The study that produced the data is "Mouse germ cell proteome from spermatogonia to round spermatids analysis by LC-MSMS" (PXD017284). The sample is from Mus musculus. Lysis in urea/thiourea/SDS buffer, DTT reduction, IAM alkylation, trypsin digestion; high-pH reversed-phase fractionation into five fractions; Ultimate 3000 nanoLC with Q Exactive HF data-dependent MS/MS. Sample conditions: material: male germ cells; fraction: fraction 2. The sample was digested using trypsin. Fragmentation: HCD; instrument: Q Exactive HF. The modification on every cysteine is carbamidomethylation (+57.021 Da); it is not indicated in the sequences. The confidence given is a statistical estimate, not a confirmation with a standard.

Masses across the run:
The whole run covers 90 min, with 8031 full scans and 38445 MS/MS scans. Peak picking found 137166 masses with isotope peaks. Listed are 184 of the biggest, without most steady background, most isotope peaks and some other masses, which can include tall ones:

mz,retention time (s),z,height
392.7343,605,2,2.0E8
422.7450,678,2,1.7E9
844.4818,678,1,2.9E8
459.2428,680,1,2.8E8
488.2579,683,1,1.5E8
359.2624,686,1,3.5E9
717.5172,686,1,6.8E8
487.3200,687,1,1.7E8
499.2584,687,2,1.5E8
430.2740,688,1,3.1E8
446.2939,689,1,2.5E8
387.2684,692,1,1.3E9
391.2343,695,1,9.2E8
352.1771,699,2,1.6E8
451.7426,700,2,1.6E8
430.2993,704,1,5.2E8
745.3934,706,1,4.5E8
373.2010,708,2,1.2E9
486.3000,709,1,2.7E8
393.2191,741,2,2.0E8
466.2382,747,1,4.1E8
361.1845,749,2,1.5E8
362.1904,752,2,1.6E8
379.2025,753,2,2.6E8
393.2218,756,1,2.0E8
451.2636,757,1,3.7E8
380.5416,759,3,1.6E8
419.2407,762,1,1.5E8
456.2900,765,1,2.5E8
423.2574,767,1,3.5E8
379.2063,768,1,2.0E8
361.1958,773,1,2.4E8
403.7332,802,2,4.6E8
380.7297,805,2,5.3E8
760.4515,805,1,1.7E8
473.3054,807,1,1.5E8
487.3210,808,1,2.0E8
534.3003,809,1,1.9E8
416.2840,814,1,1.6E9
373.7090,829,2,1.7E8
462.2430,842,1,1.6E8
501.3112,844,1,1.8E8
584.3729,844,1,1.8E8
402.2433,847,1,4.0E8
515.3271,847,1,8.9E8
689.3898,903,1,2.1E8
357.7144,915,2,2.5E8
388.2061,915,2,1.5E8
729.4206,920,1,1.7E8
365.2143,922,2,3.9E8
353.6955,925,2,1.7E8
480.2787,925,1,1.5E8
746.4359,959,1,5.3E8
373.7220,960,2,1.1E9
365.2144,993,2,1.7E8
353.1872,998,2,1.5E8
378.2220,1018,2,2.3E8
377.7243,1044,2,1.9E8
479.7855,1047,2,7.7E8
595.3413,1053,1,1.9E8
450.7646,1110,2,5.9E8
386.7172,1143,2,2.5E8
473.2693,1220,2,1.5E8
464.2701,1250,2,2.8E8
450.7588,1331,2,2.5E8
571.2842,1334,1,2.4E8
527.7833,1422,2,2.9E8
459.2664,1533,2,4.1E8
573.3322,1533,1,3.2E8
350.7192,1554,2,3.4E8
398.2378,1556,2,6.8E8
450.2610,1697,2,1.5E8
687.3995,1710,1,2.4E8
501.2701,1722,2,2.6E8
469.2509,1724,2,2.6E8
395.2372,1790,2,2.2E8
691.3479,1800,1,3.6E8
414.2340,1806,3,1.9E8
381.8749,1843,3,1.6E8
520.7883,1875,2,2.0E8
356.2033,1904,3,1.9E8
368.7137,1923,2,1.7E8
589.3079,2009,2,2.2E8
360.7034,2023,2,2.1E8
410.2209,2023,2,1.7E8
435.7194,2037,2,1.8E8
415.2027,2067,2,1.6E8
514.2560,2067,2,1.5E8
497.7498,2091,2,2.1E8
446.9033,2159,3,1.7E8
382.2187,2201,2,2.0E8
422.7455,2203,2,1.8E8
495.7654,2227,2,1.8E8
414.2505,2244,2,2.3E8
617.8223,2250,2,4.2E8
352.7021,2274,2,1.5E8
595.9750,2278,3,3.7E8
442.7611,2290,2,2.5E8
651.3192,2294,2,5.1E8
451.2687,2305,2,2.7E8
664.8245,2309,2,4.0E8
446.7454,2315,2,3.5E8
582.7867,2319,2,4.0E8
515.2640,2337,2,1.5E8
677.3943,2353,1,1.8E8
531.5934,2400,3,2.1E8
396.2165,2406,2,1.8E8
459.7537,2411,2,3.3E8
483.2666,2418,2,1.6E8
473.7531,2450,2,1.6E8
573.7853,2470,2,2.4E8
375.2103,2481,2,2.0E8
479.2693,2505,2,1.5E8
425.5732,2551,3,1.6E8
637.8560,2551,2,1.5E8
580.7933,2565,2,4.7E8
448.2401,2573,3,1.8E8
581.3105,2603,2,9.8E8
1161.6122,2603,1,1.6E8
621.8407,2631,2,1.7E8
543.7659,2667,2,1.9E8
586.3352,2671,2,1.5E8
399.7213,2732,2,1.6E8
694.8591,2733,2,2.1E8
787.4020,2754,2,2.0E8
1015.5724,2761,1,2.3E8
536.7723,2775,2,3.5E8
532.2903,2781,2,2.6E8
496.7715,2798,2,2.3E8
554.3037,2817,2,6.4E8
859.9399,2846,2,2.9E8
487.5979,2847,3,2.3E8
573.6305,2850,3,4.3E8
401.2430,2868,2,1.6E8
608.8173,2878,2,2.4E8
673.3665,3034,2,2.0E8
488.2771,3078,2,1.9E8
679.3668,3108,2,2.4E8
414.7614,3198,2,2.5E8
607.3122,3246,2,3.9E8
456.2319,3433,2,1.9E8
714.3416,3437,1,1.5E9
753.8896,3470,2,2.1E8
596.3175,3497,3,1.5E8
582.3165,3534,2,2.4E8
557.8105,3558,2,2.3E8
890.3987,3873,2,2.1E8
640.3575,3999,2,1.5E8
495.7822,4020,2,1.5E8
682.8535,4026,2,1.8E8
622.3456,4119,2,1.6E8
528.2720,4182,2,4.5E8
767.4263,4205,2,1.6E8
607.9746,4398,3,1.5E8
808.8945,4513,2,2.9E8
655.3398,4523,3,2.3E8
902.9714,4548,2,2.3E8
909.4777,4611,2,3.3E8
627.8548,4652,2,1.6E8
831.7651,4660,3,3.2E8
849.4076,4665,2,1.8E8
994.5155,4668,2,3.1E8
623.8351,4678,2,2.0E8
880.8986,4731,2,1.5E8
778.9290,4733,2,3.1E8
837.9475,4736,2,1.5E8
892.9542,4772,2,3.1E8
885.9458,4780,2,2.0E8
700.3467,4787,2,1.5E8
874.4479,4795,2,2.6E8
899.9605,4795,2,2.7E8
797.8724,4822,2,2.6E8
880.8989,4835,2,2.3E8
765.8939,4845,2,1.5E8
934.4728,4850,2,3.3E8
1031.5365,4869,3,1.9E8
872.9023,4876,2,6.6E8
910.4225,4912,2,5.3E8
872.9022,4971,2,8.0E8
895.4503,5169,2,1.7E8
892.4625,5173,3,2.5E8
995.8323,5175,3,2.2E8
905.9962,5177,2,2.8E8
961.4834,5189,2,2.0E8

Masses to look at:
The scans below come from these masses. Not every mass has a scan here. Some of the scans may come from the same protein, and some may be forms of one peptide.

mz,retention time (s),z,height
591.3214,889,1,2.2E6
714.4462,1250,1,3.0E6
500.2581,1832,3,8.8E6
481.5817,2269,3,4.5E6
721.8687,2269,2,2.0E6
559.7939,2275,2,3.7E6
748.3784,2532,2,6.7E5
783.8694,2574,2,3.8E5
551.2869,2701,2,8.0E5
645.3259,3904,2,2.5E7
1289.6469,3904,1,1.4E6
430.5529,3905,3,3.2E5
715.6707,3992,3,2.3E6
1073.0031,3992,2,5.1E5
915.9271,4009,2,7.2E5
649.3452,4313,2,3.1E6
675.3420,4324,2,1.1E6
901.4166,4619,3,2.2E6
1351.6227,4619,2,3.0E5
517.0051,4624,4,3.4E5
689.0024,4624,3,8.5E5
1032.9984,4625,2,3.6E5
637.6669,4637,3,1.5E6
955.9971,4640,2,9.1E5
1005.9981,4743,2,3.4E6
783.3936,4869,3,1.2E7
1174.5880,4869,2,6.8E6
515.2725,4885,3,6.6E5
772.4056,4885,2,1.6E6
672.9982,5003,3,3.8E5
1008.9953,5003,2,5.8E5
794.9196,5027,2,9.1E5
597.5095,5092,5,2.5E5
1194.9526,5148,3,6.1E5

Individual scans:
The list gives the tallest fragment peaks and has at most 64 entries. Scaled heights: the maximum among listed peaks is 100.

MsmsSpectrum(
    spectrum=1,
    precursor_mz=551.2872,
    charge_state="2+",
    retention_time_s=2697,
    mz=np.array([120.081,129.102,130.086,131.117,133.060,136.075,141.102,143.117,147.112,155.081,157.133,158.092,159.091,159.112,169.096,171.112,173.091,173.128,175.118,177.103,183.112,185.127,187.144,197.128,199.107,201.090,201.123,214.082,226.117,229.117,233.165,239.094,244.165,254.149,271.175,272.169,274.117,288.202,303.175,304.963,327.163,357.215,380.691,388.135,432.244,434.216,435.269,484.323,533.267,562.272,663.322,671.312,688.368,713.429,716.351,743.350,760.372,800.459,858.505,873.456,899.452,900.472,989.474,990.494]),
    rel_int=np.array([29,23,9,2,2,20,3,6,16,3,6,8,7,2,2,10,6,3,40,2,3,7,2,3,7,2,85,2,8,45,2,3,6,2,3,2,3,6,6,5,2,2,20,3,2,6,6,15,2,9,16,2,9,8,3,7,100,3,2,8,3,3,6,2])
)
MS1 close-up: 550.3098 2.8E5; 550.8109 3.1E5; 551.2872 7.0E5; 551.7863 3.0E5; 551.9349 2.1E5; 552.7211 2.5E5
Peak identities:
- y1-NH3, 158.092
- int PT-CO, 171.112
- y1, 175.118
- int PT, 199.107
- a2, 201.123
- b2, 229.117
- y2, 303.175
- int PTQ, 327.163
- y6^2, 380.691
- y3, 434.216
- y4, 562.272
- y5, 663.322
- y6-NH3, 743.350
- y6, 760.372
- y7, 873.456
Possible sequences:
1) DIIPTQMQR | confident
Protein: Rho guanine nucleotide exchange factor 12 (Arhgef12, Q8R4H2)

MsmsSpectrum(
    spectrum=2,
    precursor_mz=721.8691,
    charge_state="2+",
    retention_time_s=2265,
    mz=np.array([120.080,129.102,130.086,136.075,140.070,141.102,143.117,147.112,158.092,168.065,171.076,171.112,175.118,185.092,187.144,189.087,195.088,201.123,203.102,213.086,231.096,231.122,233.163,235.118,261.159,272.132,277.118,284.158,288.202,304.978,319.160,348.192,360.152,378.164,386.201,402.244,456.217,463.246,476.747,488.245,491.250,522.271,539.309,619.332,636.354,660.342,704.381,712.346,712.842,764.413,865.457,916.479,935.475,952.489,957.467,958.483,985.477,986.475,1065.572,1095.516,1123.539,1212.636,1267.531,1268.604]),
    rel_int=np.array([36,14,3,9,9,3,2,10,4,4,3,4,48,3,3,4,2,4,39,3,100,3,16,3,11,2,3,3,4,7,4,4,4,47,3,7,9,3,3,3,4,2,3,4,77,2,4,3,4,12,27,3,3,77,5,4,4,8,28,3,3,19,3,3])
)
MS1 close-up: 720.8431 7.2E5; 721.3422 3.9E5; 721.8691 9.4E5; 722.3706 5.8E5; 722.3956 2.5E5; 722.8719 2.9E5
Peak identities:
- imm. F, 120.080
- y1-NH3, 158.092
- int ST-H2O, 171.076
- y1, 175.118
- int ST, 189.087
- int LS, 201.123
- a2, 203.102
- b2-H2O, 213.086
- b2, 231.096
- int FL-CO, 233.163
- int PH, 235.118
- int FL, 261.159
- int EF, 277.118
- y2, 288.202
- int FLS, 348.192
- b3-H2O, 360.152
- b3, 378.164
- y3, 402.244
- y8^2, 476.747
- b4, 491.250
- y4-NH3, 522.271
- y4, 539.309
- y5-NH3, 619.332
- y5, 636.354
- y6, 764.413
- y7, 865.457
- y8-NH3, 935.475
- y8, 952.489
- y9, 1065.572
- y10, 1212.636
Possible sequences:
1) TEFLSTQPHNLR | confident
Protein: Origin recognition complex subunit 2 (Orc2, Q60862)

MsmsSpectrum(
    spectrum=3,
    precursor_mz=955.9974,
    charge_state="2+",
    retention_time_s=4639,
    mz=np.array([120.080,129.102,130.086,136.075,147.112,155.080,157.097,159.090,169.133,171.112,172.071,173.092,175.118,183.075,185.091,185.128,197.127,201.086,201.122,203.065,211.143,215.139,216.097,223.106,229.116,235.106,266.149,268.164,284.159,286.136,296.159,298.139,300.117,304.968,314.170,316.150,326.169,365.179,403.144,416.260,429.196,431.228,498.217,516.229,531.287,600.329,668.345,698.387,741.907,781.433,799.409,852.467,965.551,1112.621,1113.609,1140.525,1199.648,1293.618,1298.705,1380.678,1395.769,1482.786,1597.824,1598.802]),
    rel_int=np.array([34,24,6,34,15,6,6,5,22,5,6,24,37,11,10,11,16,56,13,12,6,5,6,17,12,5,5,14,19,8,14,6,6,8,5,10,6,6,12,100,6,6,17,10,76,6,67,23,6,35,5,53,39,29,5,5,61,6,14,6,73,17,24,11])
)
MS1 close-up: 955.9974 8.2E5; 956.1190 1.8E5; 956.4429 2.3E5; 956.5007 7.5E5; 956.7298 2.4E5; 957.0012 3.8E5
Peak identities:
- imm. F, 120.080
- int SP-CO, 157.097
- int PV-CO, 169.133
- a2, 173.092
- y1, 175.118
- b2-H2O, 183.075
- int SP, 185.091
- int AI, 185.128
- int PV, 197.127
- b2, 201.086
- int ID-CO, 201.122
- int DS, 203.065
- int ID, 229.116
- int SF, 235.106
- int SPV-H2O, 266.149
- int SPV, 284.159
- b3-H2O, 296.159
- int IDS-H2O, 298.139
- int DSP, 300.117
- b3, 314.170
- int IDS, 316.150
- y3, 416.260
- b4, 429.196
- int PVSF, 431.228
- b5-H2O, 498.217
- b5, 516.229
- y4, 531.287
- y10^2, 600.329
- y5, 668.345
- y12^2, 698.387
- y13^2, 741.907
- y6, 781.433
- y14^2, 799.409
- y7, 852.467
- y8, 965.551
- y9, 1112.621
- y10, 1199.648
- y11, 1298.705
- y12, 1395.769
- y13, 1482.786
- y14, 1597.824
Possible sequences:
1) EAIDSPVSFLALHN(+0.98)QIR | confident
Protein: Regulator of nonsense transcripts 1 (Upf1, Q9EPU0)

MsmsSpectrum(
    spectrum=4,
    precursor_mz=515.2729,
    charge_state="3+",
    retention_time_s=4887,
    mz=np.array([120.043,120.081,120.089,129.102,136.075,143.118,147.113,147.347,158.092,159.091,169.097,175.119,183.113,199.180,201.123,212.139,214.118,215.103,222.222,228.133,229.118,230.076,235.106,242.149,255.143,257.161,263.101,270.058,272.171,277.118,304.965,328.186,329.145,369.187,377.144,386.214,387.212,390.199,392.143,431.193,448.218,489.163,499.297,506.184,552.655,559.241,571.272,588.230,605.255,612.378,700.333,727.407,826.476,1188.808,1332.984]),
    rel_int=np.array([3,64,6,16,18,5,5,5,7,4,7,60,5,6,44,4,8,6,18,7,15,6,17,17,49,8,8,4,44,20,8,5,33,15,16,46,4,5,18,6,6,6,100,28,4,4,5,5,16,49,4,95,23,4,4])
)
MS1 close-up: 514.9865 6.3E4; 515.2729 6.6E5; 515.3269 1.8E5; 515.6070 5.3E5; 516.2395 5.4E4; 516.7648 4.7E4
Peak identities:
- imm. F, 120.081
- y1-NH3, 158.092
- y1, 175.119
- int DI-CO, 201.123
- b2, 214.118
- int VD, 215.103
- int LN, 228.133
- int DI, 229.118
- int ND, 230.076
- int DF-CO, 235.106
- y2-NH3, 255.143
- int DF, 263.101
- y2, 272.171
- int FE, 277.118
- int IVD, 328.186
- b3, 329.145
- y3-NH3, 369.187
- int NDF, 377.144
- y3, 386.214
- int FEI, 390.199
- int DFE, 392.143
- y4, 499.297
- int NDFE, 506.184
- b5-NH3, 588.230
- b5, 605.255
- y5, 612.378
- b6-H2O, 700.333
- y6, 727.407
- y7, 826.476
Possible sequences:
1) VNDFEIVDILNPR | confident
Protein: Kinetochore protein Nuf2 (Nuf2, Q99P69)

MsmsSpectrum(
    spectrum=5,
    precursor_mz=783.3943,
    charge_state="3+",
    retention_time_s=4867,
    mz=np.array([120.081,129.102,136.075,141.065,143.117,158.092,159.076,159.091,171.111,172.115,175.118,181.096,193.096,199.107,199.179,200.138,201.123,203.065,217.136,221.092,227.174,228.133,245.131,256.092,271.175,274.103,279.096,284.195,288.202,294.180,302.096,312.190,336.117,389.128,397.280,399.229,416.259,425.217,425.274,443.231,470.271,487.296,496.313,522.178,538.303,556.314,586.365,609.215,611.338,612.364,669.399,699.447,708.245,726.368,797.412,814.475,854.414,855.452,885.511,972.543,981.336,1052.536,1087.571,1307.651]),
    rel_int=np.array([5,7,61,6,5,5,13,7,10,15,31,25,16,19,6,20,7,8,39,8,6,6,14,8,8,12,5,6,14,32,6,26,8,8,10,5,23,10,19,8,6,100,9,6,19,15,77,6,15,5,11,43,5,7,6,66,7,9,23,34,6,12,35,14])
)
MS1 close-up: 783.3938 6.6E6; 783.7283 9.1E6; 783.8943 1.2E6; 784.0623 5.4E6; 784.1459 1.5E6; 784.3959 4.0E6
Peak identities:
- imm. Y, 136.075
- int SA-H2O, 141.065
- int VA-CO, 143.117
- y1-NH3, 158.092
- int SA, 159.076
- int VA, 171.111
- y1, 175.118
- int PT-H2O, 181.096
- int GY-CO, 193.096
- int PT, 199.107
- int II-CO, 199.179
- int DS, 203.065
- a2, 217.136
- int GY, 221.092
- int II, 227.174
- b2, 245.131
- int DSA-H2O, 256.092
- y2-NH3, 271.175
- int DSA, 274.103
- int YD, 279.096
- int LVA, 284.195
- y2, 288.202
- int LPT-H2O, 294.180
- int ADN(+0.98), 302.096
- int LPT, 312.190
- int GYD, 336.117
- int DSAD, 389.128
- y3-NH3, 399.229
- y3, 416.259
- b4-H2O, 425.217
- int LPTI, 425.274
- b4, 443.231
- y4-NH3, 470.271
- y4, 487.296
- int PTIIA, 496.313
- b5-H2O, 538.303
- b5, 556.314
- y5, 586.365
- int PTIIAD, 611.338
- b6, 669.399
- y6, 699.447
- y7, 814.475
- y8, 885.511
- y9, 972.543
- y20^2, 1052.536
- y10, 1087.571
- y12, 1307.651
Possible sequences:
1) MLPTIIADN(+0.98)AGYDSADLVAQLR | probable
Protein: T-complex protein 1 subunit beta (Cct2, P80314)

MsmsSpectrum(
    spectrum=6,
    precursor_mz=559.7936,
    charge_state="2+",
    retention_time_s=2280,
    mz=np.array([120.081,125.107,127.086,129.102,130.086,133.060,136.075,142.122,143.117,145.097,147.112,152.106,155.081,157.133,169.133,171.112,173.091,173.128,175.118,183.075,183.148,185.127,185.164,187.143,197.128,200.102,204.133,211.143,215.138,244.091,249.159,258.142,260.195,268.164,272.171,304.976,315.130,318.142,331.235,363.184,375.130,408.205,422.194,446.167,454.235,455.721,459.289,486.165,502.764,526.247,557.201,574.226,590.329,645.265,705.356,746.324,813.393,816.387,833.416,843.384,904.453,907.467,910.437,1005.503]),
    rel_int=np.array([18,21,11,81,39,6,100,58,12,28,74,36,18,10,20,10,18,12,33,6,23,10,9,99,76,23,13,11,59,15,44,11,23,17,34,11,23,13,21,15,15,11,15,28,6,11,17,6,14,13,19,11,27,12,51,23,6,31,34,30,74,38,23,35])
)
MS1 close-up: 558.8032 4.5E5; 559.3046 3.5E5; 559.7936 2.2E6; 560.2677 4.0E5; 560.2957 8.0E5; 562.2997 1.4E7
Peak identities:
- y1-H2O, 129.102
- y1-NH3, 130.086
- int TA-CO, 145.097
- y1, 147.112
- int TA-H2O, 155.081
- int AI-CO, 157.133
- int TA, 173.091
- int AI, 185.127
- a2, 187.143
- b2-H2O, 197.128
- int AQ, 200.102
- b2, 215.138
- int QD, 244.091
- y2, 260.195
- b3-H2O, 268.164
- int AQD, 315.130
- y3, 331.235
- int QDM, 375.130
- y7-H2O^2, 408.205
- int AQDM, 446.167
- y4, 459.289
- y5, 590.329
- y6, 705.356
- y7-NH3, 816.387
- y7, 833.416
- y8, 904.453
- y9, 1005.503
Possible sequences:
1) LTAQDMQAIK | confident
Protein: Peroxisome assembly protein 12 (Pex12, Q8VC48)

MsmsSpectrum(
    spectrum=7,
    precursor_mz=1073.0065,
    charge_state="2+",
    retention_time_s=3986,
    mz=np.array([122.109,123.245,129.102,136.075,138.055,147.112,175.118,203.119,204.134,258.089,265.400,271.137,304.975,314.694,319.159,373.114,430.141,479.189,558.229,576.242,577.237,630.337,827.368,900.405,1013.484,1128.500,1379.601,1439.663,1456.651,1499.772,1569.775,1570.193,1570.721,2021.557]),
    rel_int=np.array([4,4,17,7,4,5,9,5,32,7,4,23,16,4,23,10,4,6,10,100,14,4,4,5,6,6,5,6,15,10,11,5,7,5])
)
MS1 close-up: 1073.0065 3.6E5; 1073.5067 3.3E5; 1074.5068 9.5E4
Peak identities:
- y1-H2O, 129.102
- y1, 147.112
- a2, 203.119
- y2, 204.134
- int PC, 258.089
- y3, 319.159
- int PCN(+0.98), 373.114
- y4, 479.189
- y5, 576.242
- b8, 900.405
- b9, 1013.484
- b10, 1128.500
- b13-NH3, 1439.663
- b14, 1569.775
Possible sequences:
1) VMAEANHFIDLSQIPCN(+0.98)GK | probable
Protein: UDP-N-acetylglucosamine--peptide N-acetylglucosaminyltransferase 110 kDa subunit (Ogt, Q8CGY8)

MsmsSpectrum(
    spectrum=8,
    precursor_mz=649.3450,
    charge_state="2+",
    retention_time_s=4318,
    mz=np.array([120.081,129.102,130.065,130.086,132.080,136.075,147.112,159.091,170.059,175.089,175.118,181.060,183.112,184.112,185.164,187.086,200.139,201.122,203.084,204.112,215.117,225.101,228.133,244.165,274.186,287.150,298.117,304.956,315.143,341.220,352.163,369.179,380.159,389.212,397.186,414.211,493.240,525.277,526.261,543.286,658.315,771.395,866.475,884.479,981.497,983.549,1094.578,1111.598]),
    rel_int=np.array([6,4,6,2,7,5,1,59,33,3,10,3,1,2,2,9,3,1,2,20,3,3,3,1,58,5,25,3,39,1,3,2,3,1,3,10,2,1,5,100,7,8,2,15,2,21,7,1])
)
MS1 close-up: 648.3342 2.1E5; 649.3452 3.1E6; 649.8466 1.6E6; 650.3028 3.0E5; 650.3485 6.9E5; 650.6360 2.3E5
Peak identities:
- imm. W, 159.091
- y1, 175.118
- int QV-CO, 200.139
- int QV, 228.133
- y2, 274.186
- a2, 287.150
- b2-NH3, 298.117
- b2, 315.143
- y3, 389.212
- b3-NH3, 397.186
- b3, 414.211
- y5-H2O, 525.277
- y5-NH3, 526.261
- y5, 543.286
- y6, 658.315
- y7, 771.395
- y8-H2O, 866.475
- y8, 884.479
- y9, 983.549
- y10-NH3, 1094.578
- y10, 1111.598
Possible sequences:
1) WQVLLDPGDVR | confident
Protein: Testis-expressed protein 19.2 (Tex19.2, Q9D5S1)

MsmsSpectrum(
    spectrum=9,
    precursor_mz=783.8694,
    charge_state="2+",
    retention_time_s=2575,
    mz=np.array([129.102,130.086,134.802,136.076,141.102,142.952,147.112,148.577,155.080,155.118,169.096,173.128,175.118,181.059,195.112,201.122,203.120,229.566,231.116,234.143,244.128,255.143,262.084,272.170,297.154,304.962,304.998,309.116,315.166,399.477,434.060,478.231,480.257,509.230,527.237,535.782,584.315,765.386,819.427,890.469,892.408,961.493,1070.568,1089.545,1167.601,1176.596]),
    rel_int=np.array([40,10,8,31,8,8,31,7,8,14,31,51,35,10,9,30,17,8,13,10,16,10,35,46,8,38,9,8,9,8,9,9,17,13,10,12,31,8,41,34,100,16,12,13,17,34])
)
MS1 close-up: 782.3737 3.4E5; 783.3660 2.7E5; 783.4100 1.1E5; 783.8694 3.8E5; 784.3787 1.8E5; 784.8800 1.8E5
Peak identities:
- y1, 175.118
- b2, 262.084
- y4, 480.257
- y7, 819.427
- y8, 890.469
- y9, 961.493
- y11, 1176.596
Possible sequences:
1) NM(+15.99)QSQAAPLEGTFR picked at isotope +1 | confident
Protein: Peroxisomal ATPase PEX1 (Pex1, Q5BL07)

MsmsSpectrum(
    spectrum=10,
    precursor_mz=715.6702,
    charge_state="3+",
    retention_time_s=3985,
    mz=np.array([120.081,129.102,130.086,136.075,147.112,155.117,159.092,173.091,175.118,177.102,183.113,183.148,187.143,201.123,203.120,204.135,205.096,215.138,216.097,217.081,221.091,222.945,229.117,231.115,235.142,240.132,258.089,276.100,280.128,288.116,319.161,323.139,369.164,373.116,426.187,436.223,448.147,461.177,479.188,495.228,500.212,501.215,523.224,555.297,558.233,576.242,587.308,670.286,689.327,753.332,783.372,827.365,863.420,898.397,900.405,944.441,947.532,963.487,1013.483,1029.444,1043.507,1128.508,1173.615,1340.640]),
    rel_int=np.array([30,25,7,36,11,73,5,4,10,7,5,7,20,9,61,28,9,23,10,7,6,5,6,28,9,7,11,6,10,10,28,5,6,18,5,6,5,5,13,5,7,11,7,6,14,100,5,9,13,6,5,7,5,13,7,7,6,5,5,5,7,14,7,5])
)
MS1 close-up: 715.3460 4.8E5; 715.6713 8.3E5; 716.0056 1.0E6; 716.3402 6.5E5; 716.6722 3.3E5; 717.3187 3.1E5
Same neutral mass as scan 7, at another charge and at about the same time. Shared peaks include scan 7's b8, b9, b10, y1, y2, y3, y4 and y5.
Peak identities:
- imm. F, 120.081
- y1-H2O, 129.102
- y1-NH3, 130.086
- y1, 147.112
- int LS-H2O, 183.113
- int LS, 201.123
- a2, 203.120
- y2, 204.135
- int SQ, 216.097
- int ID, 229.117
- b2, 231.115
- int PC, 258.089
- y3, 319.161
- int PCN(+0.98), 373.116
- y4-H2O, 461.177
- y4, 479.188
- y5, 576.242
- y6, 689.327
- b7, 753.332
- b8, 900.405
- b9, 1013.483
- b10, 1128.508
Possible sequences:
1) VMAEANHFIDLSQIPCN(+0.98)GK | confident
Protein: UDP-N-acetylglucosamine--peptide N-acetylglucosaminyltransferase 110 kDa subunit (Ogt, Q8CGY8)

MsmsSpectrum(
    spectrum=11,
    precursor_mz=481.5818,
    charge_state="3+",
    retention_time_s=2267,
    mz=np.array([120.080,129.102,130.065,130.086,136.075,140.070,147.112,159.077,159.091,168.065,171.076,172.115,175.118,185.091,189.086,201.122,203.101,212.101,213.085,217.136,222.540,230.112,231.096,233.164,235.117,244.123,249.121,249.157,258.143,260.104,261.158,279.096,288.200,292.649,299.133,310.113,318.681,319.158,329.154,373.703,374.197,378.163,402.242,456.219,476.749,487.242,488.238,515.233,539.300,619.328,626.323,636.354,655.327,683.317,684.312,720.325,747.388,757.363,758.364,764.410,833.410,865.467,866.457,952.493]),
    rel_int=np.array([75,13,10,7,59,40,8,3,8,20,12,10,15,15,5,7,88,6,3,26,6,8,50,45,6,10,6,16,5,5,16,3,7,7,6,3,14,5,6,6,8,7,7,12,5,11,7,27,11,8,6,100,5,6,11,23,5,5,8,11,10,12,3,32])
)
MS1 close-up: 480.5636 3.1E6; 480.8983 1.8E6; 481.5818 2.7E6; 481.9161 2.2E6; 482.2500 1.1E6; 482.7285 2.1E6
The same neutral mass as scan 2, at another charge and at about the same time. The peaks in common include that scan's y2, y3, y4, y5, y6, y7, y8 and y8^2.
Peak identities:
- imm. F, 120.080
- int ST-H2O, 171.076
- y1, 175.118
- int ST, 189.086
- int LS, 201.122
- a2, 203.101
- int TQ-H2O, 212.101
- b2-H2O, 213.085
- int TQ, 230.112
- b2, 231.096
- int FL-CO, 233.164
- int PH, 235.117
- int FL, 261.158
- y2, 288.200
- y5^2, 318.681
- y6-NH3^2, 374.197
- b3, 378.163
- y3, 402.242
- y8^2, 476.749
- y4, 539.300
- y5-NH3, 619.328
- y5, 636.354
- y6-NH3, 747.388
- y6, 764.410
- y7, 865.467
- y8, 952.493
Possible sequences:
1) TEFLSTQPHNLR | confident
Protein: Origin recognition complex subunit 2 (Orc2, Q60862)

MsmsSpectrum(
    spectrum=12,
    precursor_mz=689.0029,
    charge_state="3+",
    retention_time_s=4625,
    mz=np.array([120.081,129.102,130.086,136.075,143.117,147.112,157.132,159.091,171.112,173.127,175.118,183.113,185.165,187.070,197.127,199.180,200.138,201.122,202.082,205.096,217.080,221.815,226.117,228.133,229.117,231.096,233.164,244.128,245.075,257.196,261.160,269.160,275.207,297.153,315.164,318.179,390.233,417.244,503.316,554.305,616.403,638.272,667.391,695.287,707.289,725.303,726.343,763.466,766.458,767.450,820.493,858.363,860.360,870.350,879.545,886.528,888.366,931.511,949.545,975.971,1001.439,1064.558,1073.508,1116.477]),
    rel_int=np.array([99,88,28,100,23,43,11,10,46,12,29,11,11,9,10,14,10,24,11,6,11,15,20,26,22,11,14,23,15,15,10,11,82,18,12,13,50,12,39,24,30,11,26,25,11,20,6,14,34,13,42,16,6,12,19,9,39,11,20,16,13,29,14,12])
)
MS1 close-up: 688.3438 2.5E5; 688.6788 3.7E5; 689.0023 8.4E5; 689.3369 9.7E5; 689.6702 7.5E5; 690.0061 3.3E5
Peak identities:
- imm. F, 120.081
- y1-H2O, 129.102
- y1-NH3, 130.086
- imm. Y, 136.075
- a2, 143.117
- y1, 147.112
- b2, 171.112
- int SL-CO, 173.127
- int SL-H2O, 183.113
- int EG, 187.070
- a3, 200.138
- int SL, 201.122
- int GGS, 202.082
- int GF, 205.096
- int DE-CO, 217.080
- b3, 228.133
- int LD, 229.117
- int FL-CO, 233.164
- int DK, 244.128
- int DE, 245.075
- y2-H2O, 257.196
- int FL, 261.160
- y2, 275.207
- b4-H2O, 297.153
- b4, 315.164
- int GFL, 318.179
- y3, 390.233
- y4, 503.316
- y5, 616.403
- b7, 638.272
- b8-H2O, 707.289
- b8, 725.303
- y6, 763.466
- y7, 820.493
- b9-H2O, 870.350
- b9, 888.366
- y8-H2O, 931.511
- b10, 1001.439
- y9, 1064.558
- b11, 1116.477
Possible sequences:
1) LGGSLADSYLDEGFLLDKK with an aluminium ion in place of three protons (+23.958 Da); the site is not settled | probable
Protein: T-complex protein 1 subunit beta (Cct2, P80314)

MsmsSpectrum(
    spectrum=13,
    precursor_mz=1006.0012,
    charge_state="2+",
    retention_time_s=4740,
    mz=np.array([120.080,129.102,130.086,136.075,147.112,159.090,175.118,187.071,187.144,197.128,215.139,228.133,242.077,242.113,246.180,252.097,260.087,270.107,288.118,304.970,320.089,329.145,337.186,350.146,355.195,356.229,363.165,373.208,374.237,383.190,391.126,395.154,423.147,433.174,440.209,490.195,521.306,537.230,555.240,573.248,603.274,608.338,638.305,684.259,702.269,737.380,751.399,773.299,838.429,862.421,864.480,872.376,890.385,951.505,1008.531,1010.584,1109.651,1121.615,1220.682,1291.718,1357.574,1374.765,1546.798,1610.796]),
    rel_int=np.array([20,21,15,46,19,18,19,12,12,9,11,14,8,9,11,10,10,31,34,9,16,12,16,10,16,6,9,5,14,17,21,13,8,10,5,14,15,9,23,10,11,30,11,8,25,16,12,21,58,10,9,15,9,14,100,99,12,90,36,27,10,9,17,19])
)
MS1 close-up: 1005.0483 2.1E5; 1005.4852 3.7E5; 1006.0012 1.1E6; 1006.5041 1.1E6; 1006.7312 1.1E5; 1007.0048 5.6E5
Peak identities:
- imm. F, 120.080
- y1-H2O, 129.102
- y1-NH3, 130.086
- y1, 147.112
- b2, 187.071
- int TI-CO, 187.144
- int TI-H2O, 197.128
- int TI, 215.139
- int QV, 228.133
- y2, 246.180
- b3-H2O, 270.107
- b3, 288.118
- int GDM(+15.99), 320.089
- y3-H2O, 356.229
- int SFQ, 363.165
- y3, 374.237
- b4-H2O, 383.190
- int GDM(+15.99)A, 391.126
- int IGDM(+15.99), 433.174
- b5-H2O, 440.209
- y4, 521.306
- b6-H2O, 555.240
- b6, 573.248
- y5, 608.338
- b7-H2O, 702.269
- y6, 737.380
- y7, 838.429
- b9-H2O, 872.376
- b9, 890.385
- y8, 951.505
- y9, 1008.531
- y10, 1121.615
- y11, 1220.682
- y12, 1291.718
- y13-CH4SO, 1374.765
- y15-CH4SO, 1546.798
- y15, 1610.796
Possible sequences:
1) EGTIGDM(+15.99)AVLGITESFQVK | confident
Protein: T-complex protein 1 subunit beta (Cct2, P80314)

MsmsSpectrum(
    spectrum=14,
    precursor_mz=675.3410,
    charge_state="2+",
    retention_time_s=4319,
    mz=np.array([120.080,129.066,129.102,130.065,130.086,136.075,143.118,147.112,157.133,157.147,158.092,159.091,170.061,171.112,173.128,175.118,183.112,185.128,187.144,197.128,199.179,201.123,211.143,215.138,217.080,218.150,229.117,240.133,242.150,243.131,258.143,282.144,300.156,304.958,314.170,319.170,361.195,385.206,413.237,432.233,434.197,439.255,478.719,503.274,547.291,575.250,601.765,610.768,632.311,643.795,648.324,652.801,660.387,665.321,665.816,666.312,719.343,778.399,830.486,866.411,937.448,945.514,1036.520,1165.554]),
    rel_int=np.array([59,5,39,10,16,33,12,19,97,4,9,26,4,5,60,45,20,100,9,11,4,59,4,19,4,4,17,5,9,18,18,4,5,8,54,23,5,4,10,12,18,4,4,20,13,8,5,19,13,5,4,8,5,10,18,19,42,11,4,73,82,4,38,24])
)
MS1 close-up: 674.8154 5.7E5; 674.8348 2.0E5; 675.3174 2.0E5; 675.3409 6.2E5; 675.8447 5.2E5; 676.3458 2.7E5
Peak identities:
- imm. F, 120.080
- int VA-CO, 143.118
- a2, 157.133
- y1-NH3, 158.092
- imm. W, 159.091
- int VA, 171.112
- y1, 175.118
- b2, 185.128
- int EV-CO, 201.123
- int LE-CO, 215.138
- int SE, 217.080
- int EV, 229.117
- int LE, 243.131
- int EVA-H2O, 282.144
- int EVA, 300.156
- b3, 314.170
- y2, 361.195
- b4, 413.237
- y3, 432.233
- y4, 503.274
- y5, 632.311
- y6, 719.343
- y7, 866.411
- y8, 937.448
- y9, 1036.520
- y10, 1165.554
Possible sequences:
1) ALEVAFSEAAWR | confident
Protein: Peroxisomal ATPase PEX1 (Pex1, Q5BL07)

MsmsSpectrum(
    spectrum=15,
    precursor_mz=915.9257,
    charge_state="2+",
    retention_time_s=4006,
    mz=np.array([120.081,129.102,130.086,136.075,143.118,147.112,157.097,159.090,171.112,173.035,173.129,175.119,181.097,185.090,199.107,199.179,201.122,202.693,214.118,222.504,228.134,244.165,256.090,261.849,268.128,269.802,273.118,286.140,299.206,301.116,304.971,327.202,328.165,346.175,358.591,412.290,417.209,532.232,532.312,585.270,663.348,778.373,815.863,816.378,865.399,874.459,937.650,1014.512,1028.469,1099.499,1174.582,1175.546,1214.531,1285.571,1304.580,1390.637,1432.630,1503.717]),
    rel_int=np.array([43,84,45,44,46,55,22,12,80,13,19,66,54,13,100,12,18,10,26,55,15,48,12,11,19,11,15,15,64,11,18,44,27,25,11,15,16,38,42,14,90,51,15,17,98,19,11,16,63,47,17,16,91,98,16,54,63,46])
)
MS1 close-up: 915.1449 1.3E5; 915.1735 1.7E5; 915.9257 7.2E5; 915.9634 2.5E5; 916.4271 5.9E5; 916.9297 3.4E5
Peak identities:
- imm. F, 120.081
- y1-H2O, 129.102
- y1-NH3, 130.086
- imm. Y, 136.075
- y1, 147.112
- int SP-CO, 157.097
- int PT-CO, 171.112
- a2, 173.129
- int PT-H2O, 181.097
- int SP, 185.090
- int PT, 199.107
- b2, 201.122
- int SPT-H2O, 268.128
- int GNT, 273.118
- int SPT, 286.140
- int PTF-H2O, 328.165
- int PTF, 346.175
- int PTFA, 417.209
- y5, 532.312
- y6, 663.348
- y7, 778.373
- y15^2, 815.863
- y8, 865.399
- y9, 1028.469
- y10, 1099.499
- y11, 1214.531
- y12, 1285.571
- y13, 1432.630
Possible sequences:
1) ISPTFADAYSN(+0.98)MGNTLK | confident
Protein: UDP-N-acetylglucosamine--peptide N-acetylglucosaminyltransferase 110 kDa subunit (Ogt, Q8CGY8)

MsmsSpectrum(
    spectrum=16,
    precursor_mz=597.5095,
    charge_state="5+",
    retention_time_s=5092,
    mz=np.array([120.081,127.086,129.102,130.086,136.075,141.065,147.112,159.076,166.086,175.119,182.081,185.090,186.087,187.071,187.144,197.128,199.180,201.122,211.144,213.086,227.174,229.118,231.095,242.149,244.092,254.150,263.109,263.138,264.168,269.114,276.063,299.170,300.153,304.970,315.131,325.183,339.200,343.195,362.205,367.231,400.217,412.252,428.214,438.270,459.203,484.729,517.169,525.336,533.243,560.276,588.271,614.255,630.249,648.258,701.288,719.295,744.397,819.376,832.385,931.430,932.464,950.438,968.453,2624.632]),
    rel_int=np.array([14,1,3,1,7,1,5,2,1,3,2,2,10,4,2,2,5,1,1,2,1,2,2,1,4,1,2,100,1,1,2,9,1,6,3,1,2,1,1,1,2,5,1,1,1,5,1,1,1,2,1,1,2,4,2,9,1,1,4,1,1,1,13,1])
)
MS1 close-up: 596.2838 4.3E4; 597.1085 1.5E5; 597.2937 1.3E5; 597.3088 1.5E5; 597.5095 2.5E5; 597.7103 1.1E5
Peak identities:
- imm. F, 120.081
- y1-H2O, 129.102
- y1-NH3, 130.086
- imm. Y, 136.075
- y1, 147.112
- b2, 186.087
- int GAL, 242.149
- int GEG, 244.092
- b3, 299.170
- int IGE, 300.153
- int GALP, 339.200
- b4, 412.252
- int DTEL, 459.203
- y8^2, 484.729
- b5, 525.336
- int PSYEH, 614.255
- y8-H2O, 950.438
- y8, 968.453
Possible sequences:
1) ANILITELFDTELIGEGALPSYEHAHK picked at isotope +2 | possible
Protein: Protein arginine N-methyltransferase 7 (Prmt7, Q922X9), if the peptide is right

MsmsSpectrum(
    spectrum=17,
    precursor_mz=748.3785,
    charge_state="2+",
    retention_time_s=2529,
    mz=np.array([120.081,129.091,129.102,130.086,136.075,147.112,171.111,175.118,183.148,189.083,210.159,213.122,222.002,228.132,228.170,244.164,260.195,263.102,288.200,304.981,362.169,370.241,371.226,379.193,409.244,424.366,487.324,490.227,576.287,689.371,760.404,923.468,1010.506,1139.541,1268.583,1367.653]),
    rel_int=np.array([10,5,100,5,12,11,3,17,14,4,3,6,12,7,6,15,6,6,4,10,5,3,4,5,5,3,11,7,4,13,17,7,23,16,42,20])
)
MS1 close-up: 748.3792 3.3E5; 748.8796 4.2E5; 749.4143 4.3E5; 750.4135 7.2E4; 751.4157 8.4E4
Peak identities:
- imm. Y, 136.075
- y1, 175.118
- b2-H2O, 210.159
- b2, 228.170
- y4, 576.287
- y5, 689.371
- y6, 760.404
- y7, 923.468
- y8, 1010.506
- y9, 1139.541
- y10, 1268.583
- y11, 1367.653
Possible sequences:
1) KVEESYALLCQR | confident
Protein: Rho guanine nucleotide exchange factor 12 (Arhgef12, Q8R4H2)

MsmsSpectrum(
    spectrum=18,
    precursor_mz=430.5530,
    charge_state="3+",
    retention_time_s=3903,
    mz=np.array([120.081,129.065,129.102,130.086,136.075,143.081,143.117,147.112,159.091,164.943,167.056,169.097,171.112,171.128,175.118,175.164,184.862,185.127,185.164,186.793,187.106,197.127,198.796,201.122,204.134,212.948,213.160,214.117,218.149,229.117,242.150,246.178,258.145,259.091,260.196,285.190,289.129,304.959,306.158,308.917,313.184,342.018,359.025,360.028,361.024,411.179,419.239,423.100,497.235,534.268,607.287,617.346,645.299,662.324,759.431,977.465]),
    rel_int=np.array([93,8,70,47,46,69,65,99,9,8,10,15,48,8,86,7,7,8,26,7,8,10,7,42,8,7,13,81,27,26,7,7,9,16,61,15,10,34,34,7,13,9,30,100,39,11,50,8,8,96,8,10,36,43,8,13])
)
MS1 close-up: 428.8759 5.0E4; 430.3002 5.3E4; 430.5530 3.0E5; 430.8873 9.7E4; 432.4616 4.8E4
Peak identities:
- b2, 143.081
- y1, 175.118
- b3, 214.117
- int AAV, 242.150
- int AVS, 258.145
- a4, 285.190
- y2-NH3, 289.129
- y2, 306.158
- b4, 313.184
- y3, 419.239
- b6-H2O, 497.235
- y4, 534.268
- y5-NH3, 645.299
- y5, 662.324
- y8, 977.465
Possible sequences:
1) AAAVSDIQDLMR | confident
Protein: 26S proteasome non-ATPase regulatory subunit 9 (Psmd9, Q9CR00)

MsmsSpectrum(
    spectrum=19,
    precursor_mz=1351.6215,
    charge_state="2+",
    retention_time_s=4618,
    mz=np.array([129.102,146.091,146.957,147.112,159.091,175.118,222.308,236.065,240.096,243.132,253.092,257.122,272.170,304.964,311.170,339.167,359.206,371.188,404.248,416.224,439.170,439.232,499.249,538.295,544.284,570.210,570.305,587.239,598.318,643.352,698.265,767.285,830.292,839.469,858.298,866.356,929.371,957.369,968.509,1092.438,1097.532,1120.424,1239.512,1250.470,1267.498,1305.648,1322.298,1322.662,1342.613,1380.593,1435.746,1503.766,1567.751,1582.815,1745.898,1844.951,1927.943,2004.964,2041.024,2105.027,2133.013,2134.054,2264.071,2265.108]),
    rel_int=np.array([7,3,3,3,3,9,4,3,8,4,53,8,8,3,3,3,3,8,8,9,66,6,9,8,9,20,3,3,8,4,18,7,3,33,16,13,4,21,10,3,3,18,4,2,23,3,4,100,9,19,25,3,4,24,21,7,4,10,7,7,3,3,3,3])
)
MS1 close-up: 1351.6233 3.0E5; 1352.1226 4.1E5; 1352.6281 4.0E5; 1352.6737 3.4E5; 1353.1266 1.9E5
Peak identities:
- imm. W, 159.091
- y1, 175.118
- b2, 253.092
- y2, 272.170
- y3, 359.206
- y4, 416.224
- b3, 439.170
- y5, 544.284
- b4, 570.210
- y6, 643.352
- b5, 698.265
- y8, 839.469
- b6, 858.298
- a7, 929.371
- b7, 957.369
- y9, 968.509
- a8, 1092.438
- b8, 1120.424
- b9-NH3, 1250.470
- b9, 1267.498
- y12-NH3, 1305.648
- y12, 1322.662
- prec-H2O^2, 1342.613
- b10, 1380.593
- y13, 1435.746
- y14, 1582.815
- y15, 1745.898
- y16, 1844.951
- y17, 2004.964
- y18, 2133.013
- y19, 2264.071
Possible sequences:
1) DHWMQCVYFLPQEEPVVQGSPR | confident
Protein: Protein arginine N-methyltransferase 7 (Prmt7, Q922X9)

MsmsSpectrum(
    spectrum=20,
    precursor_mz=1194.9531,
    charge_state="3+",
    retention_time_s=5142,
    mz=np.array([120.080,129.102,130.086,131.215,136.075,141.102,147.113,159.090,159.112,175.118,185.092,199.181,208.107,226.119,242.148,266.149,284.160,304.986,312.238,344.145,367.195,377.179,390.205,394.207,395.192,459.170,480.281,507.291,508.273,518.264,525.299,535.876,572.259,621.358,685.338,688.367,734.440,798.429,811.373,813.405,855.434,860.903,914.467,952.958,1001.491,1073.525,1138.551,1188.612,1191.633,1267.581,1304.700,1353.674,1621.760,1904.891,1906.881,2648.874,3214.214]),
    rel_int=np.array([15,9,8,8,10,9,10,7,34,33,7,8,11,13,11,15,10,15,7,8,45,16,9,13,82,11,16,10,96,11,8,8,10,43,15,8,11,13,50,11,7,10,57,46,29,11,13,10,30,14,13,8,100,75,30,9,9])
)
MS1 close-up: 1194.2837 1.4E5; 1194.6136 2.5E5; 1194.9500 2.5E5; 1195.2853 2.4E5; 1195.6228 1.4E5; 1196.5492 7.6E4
Peak identities:
- y1, 175.118
- int PS, 185.092
- b2-H2O, 208.107
- b2, 226.119
- int IAG, 242.148
- int PSV-H2O, 266.149
- int PSV, 284.160
- int LDD, 344.145
- y3, 390.205
- b4-H2O, 394.207
- b4-NH3, 395.192
- int DDLD, 459.170
- b5-H2O, 507.291
- b5-NH3, 508.273
- y4, 518.264
- b5, 525.299
- b6-NH3, 621.358
- y6, 688.367
- b7-NH3, 734.440
- y14^2, 811.373
- y15^2, 860.903
- y8, 914.467
- y17^2, 952.958
- y9, 1001.491
- y20^2, 1073.525
- y10, 1138.551
- prec-NH3^3, 1188.612
- b11-H2O, 1191.633
- y11, 1267.581
- b12-H2O, 1304.700
- y14, 1621.760
- y17, 1904.891
Possible sequences:
1) QPSVILLDDLDLIAGLPSVPEQEHSPEAVQSQR picked at isotope +2 | probable
Protein: Peroxisomal ATPase PEX1 (Pex1, Q5BL07)

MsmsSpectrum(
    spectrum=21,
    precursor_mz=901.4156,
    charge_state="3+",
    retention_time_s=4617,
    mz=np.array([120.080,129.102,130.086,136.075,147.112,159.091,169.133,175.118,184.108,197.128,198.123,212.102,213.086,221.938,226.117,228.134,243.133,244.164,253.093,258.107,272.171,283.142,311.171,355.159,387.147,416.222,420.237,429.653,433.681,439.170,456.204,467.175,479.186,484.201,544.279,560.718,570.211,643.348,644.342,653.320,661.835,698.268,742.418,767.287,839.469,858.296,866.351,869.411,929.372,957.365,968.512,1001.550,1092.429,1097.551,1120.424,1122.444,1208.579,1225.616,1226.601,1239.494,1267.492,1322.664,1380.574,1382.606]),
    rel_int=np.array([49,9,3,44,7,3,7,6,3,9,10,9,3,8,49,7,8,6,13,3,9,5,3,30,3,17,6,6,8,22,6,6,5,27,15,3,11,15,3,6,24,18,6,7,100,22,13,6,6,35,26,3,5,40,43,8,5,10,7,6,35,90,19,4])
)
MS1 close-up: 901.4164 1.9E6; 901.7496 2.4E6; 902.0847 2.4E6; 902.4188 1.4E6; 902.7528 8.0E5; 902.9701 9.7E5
The same neutral mass as scan 19, at another charge and at about the same time. Recurring here: scan 19's y1, y2, y4, y5, y6, y8, y9 and y12.
Peak identities:
- imm. F, 120.080
- imm. Y, 136.075
- imm. W, 159.091
- int PV-CO, 169.133
- y1, 175.118
- int PV, 197.128
- int PQ-CO, 198.123
- int PQ, 226.117
- int VQ, 228.134
- b2, 253.093
- int QE, 258.107
- y2, 272.171
- int PQE, 355.159
- int QEE, 387.147
- y4, 416.222
- y8^2, 420.237
- b6^2, 429.653
- b3, 439.170
- b7^2, 479.186
- int PQEE, 484.201
- y5, 544.279
- b8^2, 560.718
- b4, 570.211
- y6, 643.348
- y12-NH3^2, 653.320
- y12^2, 661.835
- b5, 698.268
- y7, 742.418
- y8, 839.469
- b6, 858.296
- a7, 929.372
- b7, 957.365
- y9, 968.512
- a8, 1092.429
- y10, 1097.551
- b8, 1120.424
- y11-NH3, 1208.579
- y11, 1225.616
- a9, 1239.494
- b9, 1267.492
- y12, 1322.664
- b10, 1380.574
Possible sequences:
1) DHWMQCVYFLPQEEPVVQGSPR | confident
Protein: Protein arginine N-methyltransferase 7 (Prmt7, Q922X9)

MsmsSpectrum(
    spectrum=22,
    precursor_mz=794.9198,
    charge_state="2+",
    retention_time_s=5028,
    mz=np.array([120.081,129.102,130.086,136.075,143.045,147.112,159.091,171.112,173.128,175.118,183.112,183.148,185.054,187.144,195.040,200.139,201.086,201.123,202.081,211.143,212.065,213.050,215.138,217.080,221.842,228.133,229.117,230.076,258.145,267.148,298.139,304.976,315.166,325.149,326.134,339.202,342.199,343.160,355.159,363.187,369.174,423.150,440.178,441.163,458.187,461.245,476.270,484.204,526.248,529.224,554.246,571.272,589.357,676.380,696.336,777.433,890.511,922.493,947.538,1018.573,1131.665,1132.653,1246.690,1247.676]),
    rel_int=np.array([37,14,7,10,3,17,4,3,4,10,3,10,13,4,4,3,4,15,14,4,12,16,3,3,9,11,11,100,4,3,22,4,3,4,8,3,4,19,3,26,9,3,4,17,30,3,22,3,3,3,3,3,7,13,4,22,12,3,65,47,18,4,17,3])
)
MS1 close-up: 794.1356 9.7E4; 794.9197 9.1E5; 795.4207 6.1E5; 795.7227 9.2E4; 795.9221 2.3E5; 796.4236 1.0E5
Peak identities:
- y1-H2O, 129.102
- y1-NH3, 130.086
- y1, 147.112
- int GL, 171.112
- int SL-CO, 173.128
- int SL-H2O, 183.112
- int LT-CO, 187.144
- int NL-CO, 200.139
- int SL, 201.123
- a2, 202.081
- b2-H2O, 212.065
- b2-NH3, 213.050
- int LT, 215.138
- int SE, 217.080
- int NL, 228.133
- int LD, 229.117
- b2, 230.076
- y2-H2O, 258.145
- a3, 315.166
- b3-H2O, 325.149
- b3-NH3, 326.134
- int LDL, 342.199
- b3, 343.160
- y3, 363.187
- b4-H2O, 440.178
- b4-NH3, 441.163
- b4, 458.187
- y4, 476.270
- b5-NH3, 554.246
- b5, 571.272
- y5, 589.357
- y6, 676.380
- y7, 777.433
- y8, 890.511
- y9, 947.538
- y10, 1018.573
- y11, 1131.665
- y12, 1246.690
Possible sequences:
1) DNLDLAGLTSLLSEK | confident
Protein: CST complex subunit STN1 (Stn1, Q8K2X3)

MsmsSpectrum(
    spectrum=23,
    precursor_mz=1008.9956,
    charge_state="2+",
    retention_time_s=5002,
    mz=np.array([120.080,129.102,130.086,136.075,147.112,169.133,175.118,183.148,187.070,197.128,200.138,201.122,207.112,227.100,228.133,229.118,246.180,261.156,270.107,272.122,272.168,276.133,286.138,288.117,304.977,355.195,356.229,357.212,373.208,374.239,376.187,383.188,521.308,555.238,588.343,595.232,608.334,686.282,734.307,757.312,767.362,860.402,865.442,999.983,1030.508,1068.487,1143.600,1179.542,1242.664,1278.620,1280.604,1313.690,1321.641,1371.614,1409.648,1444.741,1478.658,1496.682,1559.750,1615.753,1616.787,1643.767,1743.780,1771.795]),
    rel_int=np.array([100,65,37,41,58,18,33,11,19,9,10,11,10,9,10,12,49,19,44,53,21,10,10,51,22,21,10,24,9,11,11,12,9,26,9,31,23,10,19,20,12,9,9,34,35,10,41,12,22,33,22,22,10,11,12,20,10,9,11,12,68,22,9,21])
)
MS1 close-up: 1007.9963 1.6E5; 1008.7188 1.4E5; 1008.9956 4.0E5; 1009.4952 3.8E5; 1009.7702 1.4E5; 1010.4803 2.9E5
Against scan 13, the neutral mass is about 5.99 Da heavier. Recurring here: that scan's b2, b3, y1, y2, y3, y4 and y5. Moved by the same mass: scan 13's y15 to 1616.787.
Peak identities:
- imm. F, 120.080
- y1-H2O, 129.102
- y1-NH3, 130.086
- y1, 147.112
- b2, 187.070
- int QV-CO, 200.138
- int QV, 228.133
- y2, 246.180
- b3-H2O, 270.107
- int FQ, 276.133
- int IGD, 286.138
- b3, 288.117
- y3-H2O, 356.229
- y3-NH3, 357.212
- y3, 374.239
- b4-H2O, 383.188
- y4, 521.308
- b6-H2O, 555.238
- y5, 608.334
- b7-H2O, 686.282
- b8-H2O, 757.312
- y7, 860.402
- y16^2, 865.442
- prec-H2O^2, 999.983
- y9, 1030.508
- y10, 1143.600
- y11, 1242.664
- y12, 1313.690
- b14, 1409.648
- y13, 1444.741
- b15-H2O, 1478.658
- b15, 1496.682
- y14, 1559.750
- a16, 1615.753
- y15, 1616.787
- b16, 1643.767
- b17, 1771.795
Possible sequences:
1) EGTIGDMAVLGITESFQVK + a sodium ion in place of a proton (+21.982 Da) (site open) | probable
Protein: T-complex protein 1 subunit beta (Cct2, P80314)

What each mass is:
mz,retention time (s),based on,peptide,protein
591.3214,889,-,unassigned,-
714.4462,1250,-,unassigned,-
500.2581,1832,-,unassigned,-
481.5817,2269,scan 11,TEFLSTQPHNLR,Orc2
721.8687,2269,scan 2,TEFLSTQPHNLR,Orc2
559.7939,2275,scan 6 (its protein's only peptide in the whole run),LTAQDMQAIK,Pex12 (rests on one peptide)
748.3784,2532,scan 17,KVEESYALLCQR,Arhgef12
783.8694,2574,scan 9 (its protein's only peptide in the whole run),NM(+15.99)QSQAAPLEGTFR picked at isotope +1,Pex1 (rests on one peptide)
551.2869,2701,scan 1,DIIPTQMQR,Arhgef12
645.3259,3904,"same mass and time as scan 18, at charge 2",AAAVSDIQDLMR,Psmd9
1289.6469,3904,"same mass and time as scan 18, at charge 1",AAAVSDIQDLMR,Psmd9
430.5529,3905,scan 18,AAAVSDIQDLMR,Psmd9
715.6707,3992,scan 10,VMAEANHFIDLSQIPCN(+0.98)GK,Ogt
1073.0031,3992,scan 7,VMAEANHFIDLSQIPCN(+0.98)GK,Ogt
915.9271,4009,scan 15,ISPTFADAYSN(+0.98)MGNTLK,Ogt
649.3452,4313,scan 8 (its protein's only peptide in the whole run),WQVLLDPGDVR,Tex19.2 (rests on one peptide)
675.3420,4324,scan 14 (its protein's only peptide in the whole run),ALEVAFSEAAWR,Pex1 (rests on one peptide)
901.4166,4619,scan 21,DHWMQCVYFLPQEEPVVQGSPR,Prmt7
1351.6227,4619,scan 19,DHWMQCVYFLPQEEPVVQGSPR,Prmt7
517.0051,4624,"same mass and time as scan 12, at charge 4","LGGSLADSYLDEGFLLDKK and an aluminium ion in place of three protons (+23.958 Da), position not fixed by the fragments",Cct2
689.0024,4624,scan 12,"LGGSLADSYLDEGFLLDKK, carrying an aluminium ion in place of three protons (+23.958 Da) at an undetermined site",Cct2
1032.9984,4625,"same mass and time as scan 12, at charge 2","LGGSLADSYLDEGFLLDKK and an aluminium ion in place of three protons (+23.958 Da), position not fixed by the fragments",Cct2
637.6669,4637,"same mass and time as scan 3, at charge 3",EAIDSPVSFLALHN(+0.98)QIR,Upf1
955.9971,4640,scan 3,EAIDSPVSFLALHN(+0.98)QIR,Upf1
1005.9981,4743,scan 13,EGTIGDM(+15.99)AVLGITESFQVK,Cct2
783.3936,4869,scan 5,MLPTIIADN(+0.98)AGYDSADLVAQLR,Cct2
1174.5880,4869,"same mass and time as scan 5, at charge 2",MLPTIIADN(+0.98)AGYDSADLVAQLR,Cct2
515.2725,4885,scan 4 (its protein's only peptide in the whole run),VNDFEIVDILNPR,Nuf2 (rests on one peptide)
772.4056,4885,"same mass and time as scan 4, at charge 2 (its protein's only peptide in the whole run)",VNDFEIVDILNPR,Nuf2 (rests on one peptide)
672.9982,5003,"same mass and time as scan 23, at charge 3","EGTIGDMAVLGITESFQVK, carrying a sodium ion in place of a proton (+21.982 Da) at an undetermined site",Cct2
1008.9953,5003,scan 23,EGTIGDMAVLGITESFQVK + a sodium ion in place of a proton (+21.982 Da) (site open),Cct2
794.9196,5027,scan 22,DNLDLAGLTSLLSEK,Stn1
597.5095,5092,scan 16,ANILITELFDTELIGEGALPSYEHAHK picked at isotope +2 (uncertain),"Prmt7, if the peptide is right"
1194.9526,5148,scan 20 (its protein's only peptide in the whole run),QPSVILLDDLDLIAGLPSVPEQEHSPEAVQSQR picked at isotope +2,Pex1 (rests on one peptide)

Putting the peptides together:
- Scans 1 and 17: 2 peptides of Rho guanine nucleotide exchange factor 12 (Arhgef12, Q8R4H2). These scans cover residues 928-936 and 1518-1529 of its 1543 residues.
- Scans 5, 12, 13 and 23: 3 peptides of T-complex protein 1 subunit beta (Cct2, P80314). These scans cover residues 205-223, 445-466 and 482-500 of its 535 residues.
- Scans 7, 10 and 15: 2 peptides of UDP-N-acetylglucosamine--peptide N-acetylglucosaminyltransferase 110 kDa subunit (Ogt, Q8CGY8). These scans cover residues 390-406 and 605-623 of its 1046 residues.
- Scans 9, 14 and 20: 3 peptides of Peroxisomal ATPase PEX1 (Pex1, Q5BL07). These scans cover residues 274-287 and 644-688 of its 1284 residues.